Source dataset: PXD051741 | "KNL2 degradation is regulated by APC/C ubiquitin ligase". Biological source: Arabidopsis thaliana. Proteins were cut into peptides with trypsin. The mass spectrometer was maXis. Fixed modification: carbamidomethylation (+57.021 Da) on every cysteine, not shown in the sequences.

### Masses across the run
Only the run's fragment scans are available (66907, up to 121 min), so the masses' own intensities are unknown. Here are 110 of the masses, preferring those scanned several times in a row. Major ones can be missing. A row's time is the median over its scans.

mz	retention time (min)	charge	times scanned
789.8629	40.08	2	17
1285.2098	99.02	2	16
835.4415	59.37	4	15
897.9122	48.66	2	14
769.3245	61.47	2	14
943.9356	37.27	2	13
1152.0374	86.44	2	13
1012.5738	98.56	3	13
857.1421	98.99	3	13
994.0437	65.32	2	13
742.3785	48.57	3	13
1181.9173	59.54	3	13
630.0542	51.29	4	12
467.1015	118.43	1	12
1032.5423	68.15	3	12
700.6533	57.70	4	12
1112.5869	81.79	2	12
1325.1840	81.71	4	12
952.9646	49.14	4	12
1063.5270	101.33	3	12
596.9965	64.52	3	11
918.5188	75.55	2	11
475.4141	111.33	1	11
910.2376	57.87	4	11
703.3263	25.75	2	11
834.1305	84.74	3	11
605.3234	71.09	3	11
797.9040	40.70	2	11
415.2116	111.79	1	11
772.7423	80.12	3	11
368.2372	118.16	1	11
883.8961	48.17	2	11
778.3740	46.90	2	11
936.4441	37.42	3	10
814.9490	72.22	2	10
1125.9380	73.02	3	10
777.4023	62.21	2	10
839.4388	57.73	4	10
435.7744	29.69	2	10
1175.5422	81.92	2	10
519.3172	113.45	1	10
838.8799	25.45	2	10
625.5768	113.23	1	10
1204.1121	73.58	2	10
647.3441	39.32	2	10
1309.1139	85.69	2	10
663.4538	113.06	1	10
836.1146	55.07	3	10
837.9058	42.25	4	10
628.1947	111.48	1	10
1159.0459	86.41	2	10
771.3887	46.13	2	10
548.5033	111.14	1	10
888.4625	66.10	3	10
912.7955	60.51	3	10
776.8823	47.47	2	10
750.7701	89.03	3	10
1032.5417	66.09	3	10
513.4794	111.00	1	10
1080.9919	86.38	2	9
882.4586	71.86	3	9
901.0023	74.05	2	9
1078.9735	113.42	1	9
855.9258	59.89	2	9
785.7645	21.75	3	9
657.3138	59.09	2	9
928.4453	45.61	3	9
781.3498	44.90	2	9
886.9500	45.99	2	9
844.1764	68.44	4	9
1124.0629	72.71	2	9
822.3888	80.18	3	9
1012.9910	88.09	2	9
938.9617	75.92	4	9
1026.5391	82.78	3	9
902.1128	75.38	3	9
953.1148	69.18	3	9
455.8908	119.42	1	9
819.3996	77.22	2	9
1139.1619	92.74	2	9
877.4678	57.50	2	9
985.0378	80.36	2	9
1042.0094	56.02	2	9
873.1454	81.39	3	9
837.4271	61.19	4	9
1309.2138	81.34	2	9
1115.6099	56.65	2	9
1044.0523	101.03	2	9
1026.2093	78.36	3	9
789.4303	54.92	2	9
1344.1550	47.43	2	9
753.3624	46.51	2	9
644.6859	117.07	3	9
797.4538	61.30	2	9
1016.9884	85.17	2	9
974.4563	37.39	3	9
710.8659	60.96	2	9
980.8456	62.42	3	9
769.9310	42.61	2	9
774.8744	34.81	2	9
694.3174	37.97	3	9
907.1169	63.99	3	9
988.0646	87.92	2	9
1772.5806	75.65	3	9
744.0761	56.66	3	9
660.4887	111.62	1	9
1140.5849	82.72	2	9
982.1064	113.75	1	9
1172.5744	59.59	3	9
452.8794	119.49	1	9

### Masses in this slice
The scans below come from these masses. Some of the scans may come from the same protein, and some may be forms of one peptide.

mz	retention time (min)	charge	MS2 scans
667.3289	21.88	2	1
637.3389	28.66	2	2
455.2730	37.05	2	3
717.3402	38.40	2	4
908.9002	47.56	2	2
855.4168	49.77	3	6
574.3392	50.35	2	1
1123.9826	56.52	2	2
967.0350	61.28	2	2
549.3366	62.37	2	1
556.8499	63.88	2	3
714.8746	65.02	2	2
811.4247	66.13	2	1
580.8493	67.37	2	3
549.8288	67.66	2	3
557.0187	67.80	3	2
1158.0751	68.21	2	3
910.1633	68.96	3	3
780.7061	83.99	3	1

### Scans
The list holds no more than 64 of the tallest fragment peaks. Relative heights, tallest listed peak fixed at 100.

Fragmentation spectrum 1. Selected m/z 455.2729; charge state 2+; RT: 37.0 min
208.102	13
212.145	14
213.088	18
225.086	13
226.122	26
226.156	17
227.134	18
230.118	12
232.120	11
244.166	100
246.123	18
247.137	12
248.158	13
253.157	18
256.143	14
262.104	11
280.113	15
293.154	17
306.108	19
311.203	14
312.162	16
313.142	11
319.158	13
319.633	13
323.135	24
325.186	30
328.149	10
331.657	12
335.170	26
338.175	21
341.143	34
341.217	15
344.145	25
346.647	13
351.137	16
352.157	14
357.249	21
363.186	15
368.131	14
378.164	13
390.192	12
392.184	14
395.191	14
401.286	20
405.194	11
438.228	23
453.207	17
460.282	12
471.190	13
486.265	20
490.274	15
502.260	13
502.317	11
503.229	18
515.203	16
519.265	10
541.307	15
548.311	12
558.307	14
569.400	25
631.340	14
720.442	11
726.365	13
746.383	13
Assignments:
- b2, 213.088
- y2-H2O, 226.156
- y2, 244.166
- b3-H2O, 323.135
- b3, 341.143
- y3, 357.249
- y5, 569.400
Peptide: DPQVLLPK [0.95]

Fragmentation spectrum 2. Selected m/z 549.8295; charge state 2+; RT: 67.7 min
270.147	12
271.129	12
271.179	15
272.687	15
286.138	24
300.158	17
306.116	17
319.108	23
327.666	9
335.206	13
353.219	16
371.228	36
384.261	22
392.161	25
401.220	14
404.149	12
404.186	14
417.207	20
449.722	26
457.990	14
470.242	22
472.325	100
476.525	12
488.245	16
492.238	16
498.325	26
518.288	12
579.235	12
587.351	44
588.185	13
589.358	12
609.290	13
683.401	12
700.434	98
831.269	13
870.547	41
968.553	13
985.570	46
Assignments:
- y2-NH3, 271.179
- b3, 286.138
- LDA internal, 300.158
- y3-NH3, 384.261
- y4, 472.325
- y5, 587.351
- y6-NH3, 683.401
- y6, 700.434
- y8, 870.547
- y9-NH3, 968.553
- y9, 985.570
Peptide: IDGILDAILR [0.99]

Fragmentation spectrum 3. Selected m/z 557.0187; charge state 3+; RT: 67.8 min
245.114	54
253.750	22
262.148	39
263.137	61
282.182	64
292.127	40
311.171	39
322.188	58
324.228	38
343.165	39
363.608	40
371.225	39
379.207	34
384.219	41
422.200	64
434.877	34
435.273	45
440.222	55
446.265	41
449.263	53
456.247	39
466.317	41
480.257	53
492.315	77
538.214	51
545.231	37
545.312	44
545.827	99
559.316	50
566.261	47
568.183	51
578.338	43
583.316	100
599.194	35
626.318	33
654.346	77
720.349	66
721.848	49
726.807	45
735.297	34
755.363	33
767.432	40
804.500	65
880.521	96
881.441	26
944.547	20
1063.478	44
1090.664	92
Assignments:
- LLP internal, 324.228
- AHLG internal, 379.207
- y7²⁺, 384.219
- y4, 446.265
- PALPL internal, 492.315
- y10²⁺, 545.827
- y5, 583.316
- y6, 654.346
- y7, 767.432
- y8, 880.521
- y10, 1090.664
Peptide: ALLPALPLLIAHLGEK [0.90]

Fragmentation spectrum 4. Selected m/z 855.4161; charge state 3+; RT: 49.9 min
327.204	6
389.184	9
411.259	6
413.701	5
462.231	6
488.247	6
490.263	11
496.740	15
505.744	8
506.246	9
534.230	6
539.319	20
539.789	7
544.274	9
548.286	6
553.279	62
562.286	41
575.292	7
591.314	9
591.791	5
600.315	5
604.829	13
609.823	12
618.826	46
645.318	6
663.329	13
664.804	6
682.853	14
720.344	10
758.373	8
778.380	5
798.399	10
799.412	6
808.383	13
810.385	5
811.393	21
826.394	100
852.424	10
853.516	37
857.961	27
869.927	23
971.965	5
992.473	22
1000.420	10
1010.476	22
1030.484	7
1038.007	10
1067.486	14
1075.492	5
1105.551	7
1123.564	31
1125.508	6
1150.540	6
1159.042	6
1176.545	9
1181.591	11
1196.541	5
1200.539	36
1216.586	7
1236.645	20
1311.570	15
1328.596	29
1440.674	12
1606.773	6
Assignments: none
Peptide: no reliable match

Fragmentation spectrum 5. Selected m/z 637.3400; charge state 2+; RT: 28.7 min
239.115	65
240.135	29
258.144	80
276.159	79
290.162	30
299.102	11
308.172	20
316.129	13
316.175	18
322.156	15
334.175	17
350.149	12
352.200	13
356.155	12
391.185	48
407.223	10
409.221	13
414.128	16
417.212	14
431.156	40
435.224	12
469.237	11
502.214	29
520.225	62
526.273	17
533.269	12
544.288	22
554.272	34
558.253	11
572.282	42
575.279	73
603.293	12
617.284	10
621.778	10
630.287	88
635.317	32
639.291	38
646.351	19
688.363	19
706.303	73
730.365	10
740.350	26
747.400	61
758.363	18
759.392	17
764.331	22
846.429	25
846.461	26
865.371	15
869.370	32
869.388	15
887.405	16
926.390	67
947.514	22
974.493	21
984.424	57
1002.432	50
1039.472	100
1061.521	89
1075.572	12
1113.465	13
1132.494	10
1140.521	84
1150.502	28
Assignments:
- y5-NH3, 558.253
- y5, 575.279
- y6, 688.363
- y7, 759.392
- y8, 846.429
- y10, 974.493
- y11, 1061.521
Peptide: VISGASAIPSDTR [0.90]

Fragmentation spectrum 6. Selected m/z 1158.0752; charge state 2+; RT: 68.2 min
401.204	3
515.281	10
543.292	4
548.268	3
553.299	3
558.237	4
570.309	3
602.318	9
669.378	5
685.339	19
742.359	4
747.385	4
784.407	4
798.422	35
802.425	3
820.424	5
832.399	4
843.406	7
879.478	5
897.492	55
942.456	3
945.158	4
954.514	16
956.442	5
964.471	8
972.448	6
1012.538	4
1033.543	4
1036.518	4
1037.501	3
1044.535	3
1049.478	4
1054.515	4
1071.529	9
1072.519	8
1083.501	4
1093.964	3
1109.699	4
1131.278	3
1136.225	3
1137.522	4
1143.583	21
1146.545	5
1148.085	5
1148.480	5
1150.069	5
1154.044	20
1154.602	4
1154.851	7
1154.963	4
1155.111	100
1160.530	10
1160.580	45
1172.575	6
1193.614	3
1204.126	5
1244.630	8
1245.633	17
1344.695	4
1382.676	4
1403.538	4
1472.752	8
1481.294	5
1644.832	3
Assignments:
- b7, 742.359
- y6, 747.385
- b8, 843.406
- b9, 972.448
- b10, 1071.529
- y10, 1143.583
- b11, 1172.575
- y11, 1244.630
- y13, 1472.752
- y15, 1644.832
Peptide: IEEGIEATEVTPAEVAEQLMR [0.90]

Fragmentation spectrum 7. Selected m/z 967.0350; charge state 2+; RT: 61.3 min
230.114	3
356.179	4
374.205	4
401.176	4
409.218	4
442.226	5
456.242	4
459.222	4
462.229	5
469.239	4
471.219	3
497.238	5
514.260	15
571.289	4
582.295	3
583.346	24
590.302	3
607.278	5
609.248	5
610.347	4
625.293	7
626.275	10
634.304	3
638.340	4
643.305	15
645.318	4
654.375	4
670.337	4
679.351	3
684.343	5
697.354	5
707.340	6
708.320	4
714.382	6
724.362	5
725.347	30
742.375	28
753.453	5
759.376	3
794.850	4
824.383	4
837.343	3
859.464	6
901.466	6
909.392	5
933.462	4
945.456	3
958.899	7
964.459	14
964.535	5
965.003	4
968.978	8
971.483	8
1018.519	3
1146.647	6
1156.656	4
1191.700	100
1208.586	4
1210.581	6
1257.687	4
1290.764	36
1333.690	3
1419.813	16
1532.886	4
Assignments:
- y3-NH3, 356.179
- b4, 401.176
- NLEV internal, 456.242
- NNLE internal, 471.219
- b5-NH3, 497.238
- b5, 514.260
- y5, 583.346
- b6-H2O, 625.293
- b6-NH3, 626.275
- b6, 643.305
- y6, 654.375
- a7, 714.382
- b7-H2O, 724.362
- b7-NH3, 725.347
- b7, 742.375
- y7, 753.453
- y9-NH3, 964.535
- y11, 1191.700
- y12, 1290.764
- b13-NH3, 1333.690
- y13, 1419.813
- y14, 1532.886
Peptide: TANNLEVPLEVVAPLEPK [0.90]

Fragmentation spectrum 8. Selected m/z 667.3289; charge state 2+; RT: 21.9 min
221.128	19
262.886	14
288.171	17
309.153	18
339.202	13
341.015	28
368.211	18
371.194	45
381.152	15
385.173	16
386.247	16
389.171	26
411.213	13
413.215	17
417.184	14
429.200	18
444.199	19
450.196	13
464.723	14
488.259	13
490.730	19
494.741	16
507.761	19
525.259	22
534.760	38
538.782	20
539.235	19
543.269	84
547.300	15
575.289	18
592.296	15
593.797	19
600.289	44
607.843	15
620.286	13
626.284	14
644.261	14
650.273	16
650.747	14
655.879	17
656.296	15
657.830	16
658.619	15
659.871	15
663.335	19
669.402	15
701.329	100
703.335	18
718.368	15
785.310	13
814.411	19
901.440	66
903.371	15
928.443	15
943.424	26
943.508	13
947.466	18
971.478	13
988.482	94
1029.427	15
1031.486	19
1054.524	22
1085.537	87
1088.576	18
Assignments:
- a2, 221.128
- y9²⁺, 494.741
- y10-NH3²⁺, 534.760
- y10²⁺, 543.269
- y11²⁺, 593.797
- y5, 600.289
- y6, 701.329
- y7, 814.411
- y8, 901.440
- y9, 988.482
- y10, 1085.537
Peptide: FTPSSLTSNSHR [0.99]

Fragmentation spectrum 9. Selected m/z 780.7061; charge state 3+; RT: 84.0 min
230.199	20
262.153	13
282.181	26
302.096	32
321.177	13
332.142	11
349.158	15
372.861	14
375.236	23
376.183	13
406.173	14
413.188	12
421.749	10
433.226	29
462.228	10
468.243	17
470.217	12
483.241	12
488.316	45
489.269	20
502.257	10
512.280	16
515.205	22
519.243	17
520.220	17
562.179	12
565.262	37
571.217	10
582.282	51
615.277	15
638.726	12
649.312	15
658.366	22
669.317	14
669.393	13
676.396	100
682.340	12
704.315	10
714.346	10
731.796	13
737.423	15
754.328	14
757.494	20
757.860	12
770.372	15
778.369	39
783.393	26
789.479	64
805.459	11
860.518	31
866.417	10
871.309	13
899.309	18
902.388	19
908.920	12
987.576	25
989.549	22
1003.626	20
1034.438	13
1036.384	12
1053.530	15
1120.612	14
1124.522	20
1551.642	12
Assignments:
- y2, 262.153
- PAL internal, 282.181
- DDA internal, 302.096
- y3, 375.236
- y4, 488.316
- b6-NH3, 565.262
- b6, 582.282
- b7, 669.317
- y6, 676.396
- y7, 789.479
- y8, 860.518
- b9-NH3, 902.388
- y9, 989.549
- b10, 1034.438
- y10, 1120.612
- b15, 1551.642
Peptide: ADNPALSSYDDAMEALSTLISR [0.99]

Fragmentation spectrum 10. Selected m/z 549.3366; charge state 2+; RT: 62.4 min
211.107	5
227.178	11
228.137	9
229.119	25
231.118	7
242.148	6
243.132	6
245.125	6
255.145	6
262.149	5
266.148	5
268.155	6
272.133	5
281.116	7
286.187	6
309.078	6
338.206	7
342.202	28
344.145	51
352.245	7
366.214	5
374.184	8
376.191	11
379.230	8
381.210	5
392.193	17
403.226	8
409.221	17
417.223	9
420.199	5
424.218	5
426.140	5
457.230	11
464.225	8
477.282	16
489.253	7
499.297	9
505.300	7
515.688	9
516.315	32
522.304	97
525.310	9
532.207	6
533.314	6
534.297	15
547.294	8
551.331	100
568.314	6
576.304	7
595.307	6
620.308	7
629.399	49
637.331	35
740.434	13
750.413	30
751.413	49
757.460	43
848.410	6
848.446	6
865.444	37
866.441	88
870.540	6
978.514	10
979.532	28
Assignments:
- b3, 228.137
- y2-H2O, 272.133
- y6²⁺, 379.230
- y3, 403.226
- y4-NH3, 499.297
- y4, 516.315
- y5, 629.399
- y6-NH3, 740.434
- y6, 757.460
- y7, 870.540
Peptide: GGILQLLIDR [0.99]

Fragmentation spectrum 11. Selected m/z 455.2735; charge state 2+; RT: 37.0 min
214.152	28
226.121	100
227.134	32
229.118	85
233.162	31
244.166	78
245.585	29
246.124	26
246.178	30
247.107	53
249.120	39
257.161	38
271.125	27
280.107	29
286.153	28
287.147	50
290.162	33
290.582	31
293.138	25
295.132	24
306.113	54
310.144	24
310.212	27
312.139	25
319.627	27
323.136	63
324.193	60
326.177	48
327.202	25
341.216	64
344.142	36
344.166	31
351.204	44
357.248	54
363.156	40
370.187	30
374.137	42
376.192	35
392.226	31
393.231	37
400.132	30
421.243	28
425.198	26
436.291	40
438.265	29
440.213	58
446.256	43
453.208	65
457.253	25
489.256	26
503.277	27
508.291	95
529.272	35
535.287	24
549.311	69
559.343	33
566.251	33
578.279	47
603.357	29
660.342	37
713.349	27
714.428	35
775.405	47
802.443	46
Assignments:
- y2, 244.166
- b3-H2O, 323.136
- y3, 357.248
- b4, 440.213
- b5-H2O, 535.287
Peptide: DPQVLLPK [0.90]

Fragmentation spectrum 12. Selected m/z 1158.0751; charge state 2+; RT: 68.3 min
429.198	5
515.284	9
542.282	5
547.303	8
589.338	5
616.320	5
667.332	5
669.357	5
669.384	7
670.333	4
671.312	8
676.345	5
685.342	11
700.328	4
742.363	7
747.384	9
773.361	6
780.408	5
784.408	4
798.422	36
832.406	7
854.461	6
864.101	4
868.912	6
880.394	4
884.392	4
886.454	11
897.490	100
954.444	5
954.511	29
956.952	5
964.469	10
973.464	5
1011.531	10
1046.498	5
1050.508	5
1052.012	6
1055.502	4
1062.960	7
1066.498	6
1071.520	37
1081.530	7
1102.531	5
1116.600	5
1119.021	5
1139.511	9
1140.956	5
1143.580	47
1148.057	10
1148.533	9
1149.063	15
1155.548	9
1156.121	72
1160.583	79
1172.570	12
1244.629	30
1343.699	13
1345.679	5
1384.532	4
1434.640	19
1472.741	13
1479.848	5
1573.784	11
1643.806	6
Same precursor as scan 6 and at about the same time. Shared peaks include that scan's b7, b10, b11, y6, y10, y11 and y13.
Assignments:
- b4, 429.198
- b5, 542.282
- y4, 547.303
- y5, 676.345
- b7, 742.363
- y6, 747.384
- b9-H2O, 954.444
- b10, 1071.520
- y10, 1143.580
- precursor-H2O²⁺, 1149.063
- b11, 1172.570
- y11, 1244.629
- y12, 1343.699
- y13, 1472.741
- y14, 1573.784
Peptide: IEEGIEATEVTPAEVAEQLMR [0.99]

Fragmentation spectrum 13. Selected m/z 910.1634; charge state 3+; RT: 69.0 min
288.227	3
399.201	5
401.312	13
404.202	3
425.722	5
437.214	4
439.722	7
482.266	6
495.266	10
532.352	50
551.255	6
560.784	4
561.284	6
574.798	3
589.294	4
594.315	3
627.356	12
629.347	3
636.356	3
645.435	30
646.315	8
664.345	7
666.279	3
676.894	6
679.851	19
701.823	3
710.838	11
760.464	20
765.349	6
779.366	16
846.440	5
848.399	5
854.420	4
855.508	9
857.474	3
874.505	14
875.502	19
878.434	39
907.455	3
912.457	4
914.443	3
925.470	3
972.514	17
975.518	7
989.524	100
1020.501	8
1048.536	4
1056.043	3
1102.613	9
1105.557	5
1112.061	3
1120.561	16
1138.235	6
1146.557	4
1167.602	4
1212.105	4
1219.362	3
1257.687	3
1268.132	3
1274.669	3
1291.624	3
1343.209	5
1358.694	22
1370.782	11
Assignments:
- b12-H2O²⁺, 627.356
- b12²⁺, 636.356
- b13-H2O²⁺, 676.894
- y12²⁺, 679.851
- b8, 855.508
- y9, 1020.501
- y12, 1358.694
- b13, 1370.782
Peptide: AGIFKPQIPAFTVPQLSEAMDVLQK [0.60]

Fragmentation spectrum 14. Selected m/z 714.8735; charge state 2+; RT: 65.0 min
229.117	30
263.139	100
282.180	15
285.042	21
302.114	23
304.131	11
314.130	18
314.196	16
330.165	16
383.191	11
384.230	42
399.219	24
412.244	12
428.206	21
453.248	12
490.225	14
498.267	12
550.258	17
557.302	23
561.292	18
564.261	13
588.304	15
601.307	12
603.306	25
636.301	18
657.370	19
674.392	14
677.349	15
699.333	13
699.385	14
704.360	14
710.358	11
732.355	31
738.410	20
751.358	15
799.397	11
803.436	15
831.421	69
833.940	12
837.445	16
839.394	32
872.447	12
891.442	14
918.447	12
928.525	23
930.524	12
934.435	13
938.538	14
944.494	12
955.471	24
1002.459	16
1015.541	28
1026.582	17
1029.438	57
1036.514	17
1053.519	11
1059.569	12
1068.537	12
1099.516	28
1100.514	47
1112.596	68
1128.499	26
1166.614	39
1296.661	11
Assignments:
- y2, 263.139
- b6-NH3, 657.370
- b6, 674.392
- b7, 803.436
- b8-H2O, 872.447
- b9-NH3, 1036.514
- b9, 1053.519
- b10, 1166.614
Peptide: FKDVALESYLPF [0.70]

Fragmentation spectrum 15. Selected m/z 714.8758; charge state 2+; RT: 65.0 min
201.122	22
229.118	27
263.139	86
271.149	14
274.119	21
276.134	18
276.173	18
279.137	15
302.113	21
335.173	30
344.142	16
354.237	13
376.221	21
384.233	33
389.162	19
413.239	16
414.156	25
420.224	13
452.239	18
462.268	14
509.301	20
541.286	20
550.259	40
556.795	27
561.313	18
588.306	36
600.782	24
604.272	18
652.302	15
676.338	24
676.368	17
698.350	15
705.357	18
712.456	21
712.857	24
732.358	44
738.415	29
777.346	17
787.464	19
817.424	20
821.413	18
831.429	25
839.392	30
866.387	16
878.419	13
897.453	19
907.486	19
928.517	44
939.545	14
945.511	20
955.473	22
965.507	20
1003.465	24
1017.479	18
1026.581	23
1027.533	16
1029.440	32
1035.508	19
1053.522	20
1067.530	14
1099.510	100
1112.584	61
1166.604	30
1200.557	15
Assignments:
- y2, 263.139
- b2, 276.173
- y3, 376.221
- b5, 561.313
- b9-H2O, 1035.508
- b9, 1053.522
- b10, 1166.604
Peptide: FKDVALESYLPF [0.40]

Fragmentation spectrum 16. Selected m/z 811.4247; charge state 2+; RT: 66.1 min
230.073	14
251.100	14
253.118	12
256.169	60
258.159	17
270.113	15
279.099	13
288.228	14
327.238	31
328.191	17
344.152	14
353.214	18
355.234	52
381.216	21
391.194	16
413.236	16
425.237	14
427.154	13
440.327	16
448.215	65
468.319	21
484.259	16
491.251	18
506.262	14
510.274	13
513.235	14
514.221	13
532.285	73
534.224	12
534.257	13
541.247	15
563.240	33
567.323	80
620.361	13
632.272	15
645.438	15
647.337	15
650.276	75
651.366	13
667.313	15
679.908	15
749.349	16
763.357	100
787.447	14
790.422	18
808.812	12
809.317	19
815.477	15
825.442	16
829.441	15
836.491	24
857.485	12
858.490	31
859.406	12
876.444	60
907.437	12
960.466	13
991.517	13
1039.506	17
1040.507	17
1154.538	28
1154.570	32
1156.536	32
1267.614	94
Assignments:
- b3, 256.169
- DY internal, 279.099
- a4, 327.238
- b4, 355.234
- y3, 391.194
- a5, 440.327
- y4, 448.215
- b5, 468.319
- VIDY internal, 491.251
- y5, 563.240
- y6-H2O, 632.272
- y6, 650.276
- y7, 763.357
- y8-NH3, 859.406
- y8, 876.444
- y9, 1039.506
- y9+i, 1040.507
- y10, 1154.538
- y11, 1267.614
Peptide: ALAVIDYLISN(deam)GSER [0.99]

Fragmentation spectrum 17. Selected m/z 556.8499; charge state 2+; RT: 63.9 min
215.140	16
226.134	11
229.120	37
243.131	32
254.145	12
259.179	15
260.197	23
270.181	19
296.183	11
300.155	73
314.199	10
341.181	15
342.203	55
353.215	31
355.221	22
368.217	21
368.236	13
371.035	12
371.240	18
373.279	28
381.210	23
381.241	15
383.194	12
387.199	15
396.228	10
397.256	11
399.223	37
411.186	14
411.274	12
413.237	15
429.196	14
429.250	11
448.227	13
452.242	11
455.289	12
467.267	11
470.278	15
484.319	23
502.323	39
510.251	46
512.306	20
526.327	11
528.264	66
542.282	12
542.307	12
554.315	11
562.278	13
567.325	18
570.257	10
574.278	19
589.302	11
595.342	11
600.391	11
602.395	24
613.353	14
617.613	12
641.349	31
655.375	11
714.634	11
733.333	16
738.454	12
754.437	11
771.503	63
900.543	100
Assignments:
- y2, 260.197
- GLV internal, 270.181
- LEG internal, 300.155
- b3, 342.203
- y3, 373.279
- b4-H2O, 381.210
- b4, 399.223
- LEGL internal, 413.237
- LVEL internal, 455.289
- y4-H2O, 484.319
- y4, 502.323
- b5, 512.306
- y7, 771.503
- y8, 900.543
Peptide: VLEGLVELLK [0.99]

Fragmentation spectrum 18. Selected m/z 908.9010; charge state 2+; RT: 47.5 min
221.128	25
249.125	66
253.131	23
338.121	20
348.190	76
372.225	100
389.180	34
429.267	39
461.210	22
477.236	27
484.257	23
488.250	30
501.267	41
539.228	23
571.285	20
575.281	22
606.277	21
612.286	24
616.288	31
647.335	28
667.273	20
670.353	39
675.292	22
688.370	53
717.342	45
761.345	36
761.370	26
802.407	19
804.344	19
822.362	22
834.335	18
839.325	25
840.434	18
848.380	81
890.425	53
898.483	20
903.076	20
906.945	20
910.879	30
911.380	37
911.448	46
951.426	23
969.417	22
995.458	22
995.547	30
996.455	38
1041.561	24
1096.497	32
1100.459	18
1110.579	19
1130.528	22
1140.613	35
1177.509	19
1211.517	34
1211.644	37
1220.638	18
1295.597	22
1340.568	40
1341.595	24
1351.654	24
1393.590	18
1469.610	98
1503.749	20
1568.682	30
Assignments:
- a2, 221.128
- b2, 249.125
- b3, 348.190
- y4, 372.225
- b4, 477.236
- y5, 501.267
- b5, 606.277
- y6, 616.288
- y7, 717.342
- b7-H2O, 804.344
- b7, 822.362
- y8, 848.380
- b8, 969.417
- y9, 995.458
- y10, 1096.497
- b9, 1100.459
- y11, 1211.517
- y12, 1340.568
- y13, 1469.610
- y14, 1568.682
Peptide: TFVEEDTFMTDEPGAK [0.99]

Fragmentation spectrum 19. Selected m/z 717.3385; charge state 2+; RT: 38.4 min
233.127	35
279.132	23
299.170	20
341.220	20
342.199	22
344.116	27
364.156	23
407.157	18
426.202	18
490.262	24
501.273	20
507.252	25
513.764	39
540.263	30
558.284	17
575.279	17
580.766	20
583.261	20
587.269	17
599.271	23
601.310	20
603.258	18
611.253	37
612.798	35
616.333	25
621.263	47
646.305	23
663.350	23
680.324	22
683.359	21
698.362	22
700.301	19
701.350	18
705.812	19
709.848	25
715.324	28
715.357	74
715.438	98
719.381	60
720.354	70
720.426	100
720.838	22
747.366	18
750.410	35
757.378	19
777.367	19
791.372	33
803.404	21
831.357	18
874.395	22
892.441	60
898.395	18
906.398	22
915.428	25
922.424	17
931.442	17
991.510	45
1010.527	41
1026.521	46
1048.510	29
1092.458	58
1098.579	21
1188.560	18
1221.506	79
Assignments:
- b3, 342.199
- y5-H2O, 603.258
- y11²⁺, 611.253
- y5, 621.263
- b7, 700.301
- y7, 791.372
- y8, 906.398
- y10, 1092.458
- y11, 1221.506
Peptide: LVEGEDGIDAMER [0.90]

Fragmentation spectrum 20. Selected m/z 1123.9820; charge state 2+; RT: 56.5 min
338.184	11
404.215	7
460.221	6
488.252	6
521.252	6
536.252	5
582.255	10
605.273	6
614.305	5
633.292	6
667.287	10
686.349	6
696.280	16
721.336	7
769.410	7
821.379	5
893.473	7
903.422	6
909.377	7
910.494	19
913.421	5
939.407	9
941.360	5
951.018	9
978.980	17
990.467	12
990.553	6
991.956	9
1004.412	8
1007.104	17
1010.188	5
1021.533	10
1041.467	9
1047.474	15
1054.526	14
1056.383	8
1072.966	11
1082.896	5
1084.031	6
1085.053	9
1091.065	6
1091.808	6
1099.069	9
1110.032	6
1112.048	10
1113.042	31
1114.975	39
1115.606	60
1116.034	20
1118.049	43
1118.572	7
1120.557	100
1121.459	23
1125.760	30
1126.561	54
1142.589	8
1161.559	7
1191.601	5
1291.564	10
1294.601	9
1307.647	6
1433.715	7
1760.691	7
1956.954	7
Assignments:
- y2, 338.184
- y4, 582.255
- b6-NH3, 633.292
- y15²⁺, 909.377
- y7, 941.360
- b9-NH3, 990.467
- y8, 1056.383
- precursor-H2O²⁺, 1114.975
- b11, 1191.601
Peptide: QLSTGYLEDALDEDDEDYR [0.90]

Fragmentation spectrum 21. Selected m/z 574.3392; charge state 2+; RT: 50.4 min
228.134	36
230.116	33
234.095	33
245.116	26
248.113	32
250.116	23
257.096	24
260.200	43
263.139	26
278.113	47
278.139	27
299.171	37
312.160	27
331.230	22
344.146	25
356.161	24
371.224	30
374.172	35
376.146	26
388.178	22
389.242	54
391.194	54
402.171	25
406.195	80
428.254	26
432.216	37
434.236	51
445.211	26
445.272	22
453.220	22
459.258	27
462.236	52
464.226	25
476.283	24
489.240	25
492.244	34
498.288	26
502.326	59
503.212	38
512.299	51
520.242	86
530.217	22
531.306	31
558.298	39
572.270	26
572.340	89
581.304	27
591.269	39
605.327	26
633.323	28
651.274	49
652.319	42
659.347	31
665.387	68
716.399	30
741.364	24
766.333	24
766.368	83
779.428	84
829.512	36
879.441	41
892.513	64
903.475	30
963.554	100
Assignments:
- y2, 260.200
- ALN internal, 299.171
- y3-H2O, 371.224
- y3, 389.242
- YLE internal, 406.195
- ALNY internal, 462.236
- y4, 502.326
- NYLE internal, 520.242
- y5, 665.387
- y6, 779.428
- y7, 892.513
- y8, 963.554
Peptide: ALALNYLEIK [0.99]

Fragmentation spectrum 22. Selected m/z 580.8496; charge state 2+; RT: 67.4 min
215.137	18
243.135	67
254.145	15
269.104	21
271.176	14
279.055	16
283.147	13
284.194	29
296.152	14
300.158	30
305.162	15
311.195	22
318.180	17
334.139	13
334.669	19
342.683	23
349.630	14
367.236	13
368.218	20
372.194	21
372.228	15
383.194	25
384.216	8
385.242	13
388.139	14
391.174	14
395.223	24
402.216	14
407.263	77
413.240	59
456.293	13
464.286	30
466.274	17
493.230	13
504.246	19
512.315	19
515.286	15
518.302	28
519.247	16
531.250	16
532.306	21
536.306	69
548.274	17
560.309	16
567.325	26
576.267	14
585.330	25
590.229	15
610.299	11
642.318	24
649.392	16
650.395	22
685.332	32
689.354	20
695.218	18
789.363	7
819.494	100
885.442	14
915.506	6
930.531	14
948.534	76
Assignments:
- GLI internal, 284.194
- y3, 407.263
- LEGL internal, 413.240
- y4-H2O, 518.302
- y4, 536.306
- y5, 649.392
- y7, 819.494
- y8-H2O, 930.531
- y8, 948.534
Peptide: VLEGLIEFLK [0.99]

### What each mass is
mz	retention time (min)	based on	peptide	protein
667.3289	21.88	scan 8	FTPSSLTSNSHR	VIP4
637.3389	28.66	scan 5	VISGASAIPSDTR	FPGS2
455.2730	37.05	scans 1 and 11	DPQVLLPK	FPGS2
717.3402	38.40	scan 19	LVEGEDGIDAMER	IMPA9
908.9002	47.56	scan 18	TFVEEDTFMTDEPGAK	VIP4
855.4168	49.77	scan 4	unlabelled	-
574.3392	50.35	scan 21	ALALNYLEIK	HSR4
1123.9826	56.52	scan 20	QLSTGYLEDALDEDDEDYR	VIP4
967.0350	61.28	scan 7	TANNLEVPLEVVAPLEPK	FPGS2
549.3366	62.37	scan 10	GGILQLLIDR	IMPA9
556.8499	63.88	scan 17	VLEGLVELLK	HSR4
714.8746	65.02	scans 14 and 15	FKDVALESYLPF (uncertain)	HSR4, if the peptide is right
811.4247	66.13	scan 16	ALAVIDYLISN(deam)GSER	EPSIN1
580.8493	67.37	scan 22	VLEGLIEFLK	HSR4
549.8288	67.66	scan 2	IDGILDAILR	IMPA9
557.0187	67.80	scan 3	ALLPALPLLIAHLGEK	IMPA9
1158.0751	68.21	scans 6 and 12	IEEGIEATEVTPAEVAEQLMR	HSR4
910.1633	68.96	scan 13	AGIFKPQIPAFTVPQLSEAMDVLQK (uncertain)	FPGS2, if the peptide is right
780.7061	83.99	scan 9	ADNPALSSYDDAMEALSTLISR	FPGS2

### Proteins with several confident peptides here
- Scans 1, 5, 7, 9 and 11: 4 peptides of Folylpolyglutamate synthase (FPGS2, F4J2K2). These scans cover residues 75-96, 303-320, 473-480 and 507-519 of its 625 residues. Scan 13 may belong here too.
- Scans 2, 3, 10 and 19: 4 peptides of Importin subunit alpha-9 (IMPA9, F4KF65). These scans cover residues 164-179, 252-261, 295-304 and 478-490 of its 519 residues.
- Scans 6, 12, 17, 21 and 22: 4 peptides of Protein HYPER-SENSITIVITY-RELATED 4 (HSR4, Q8VZG2). These scans cover residues 446-455, 463-483, 490-499 and 548-557 of its 576 residues. Scans 14 and 15 may belong here too.
- Scans 8, 18 and 20: 3 peptides of Protein LEO1 homolog (VIP4, Q9FNQ0). These scans cover residues 281-296, 378-389 and 454-472 of its 625 residues.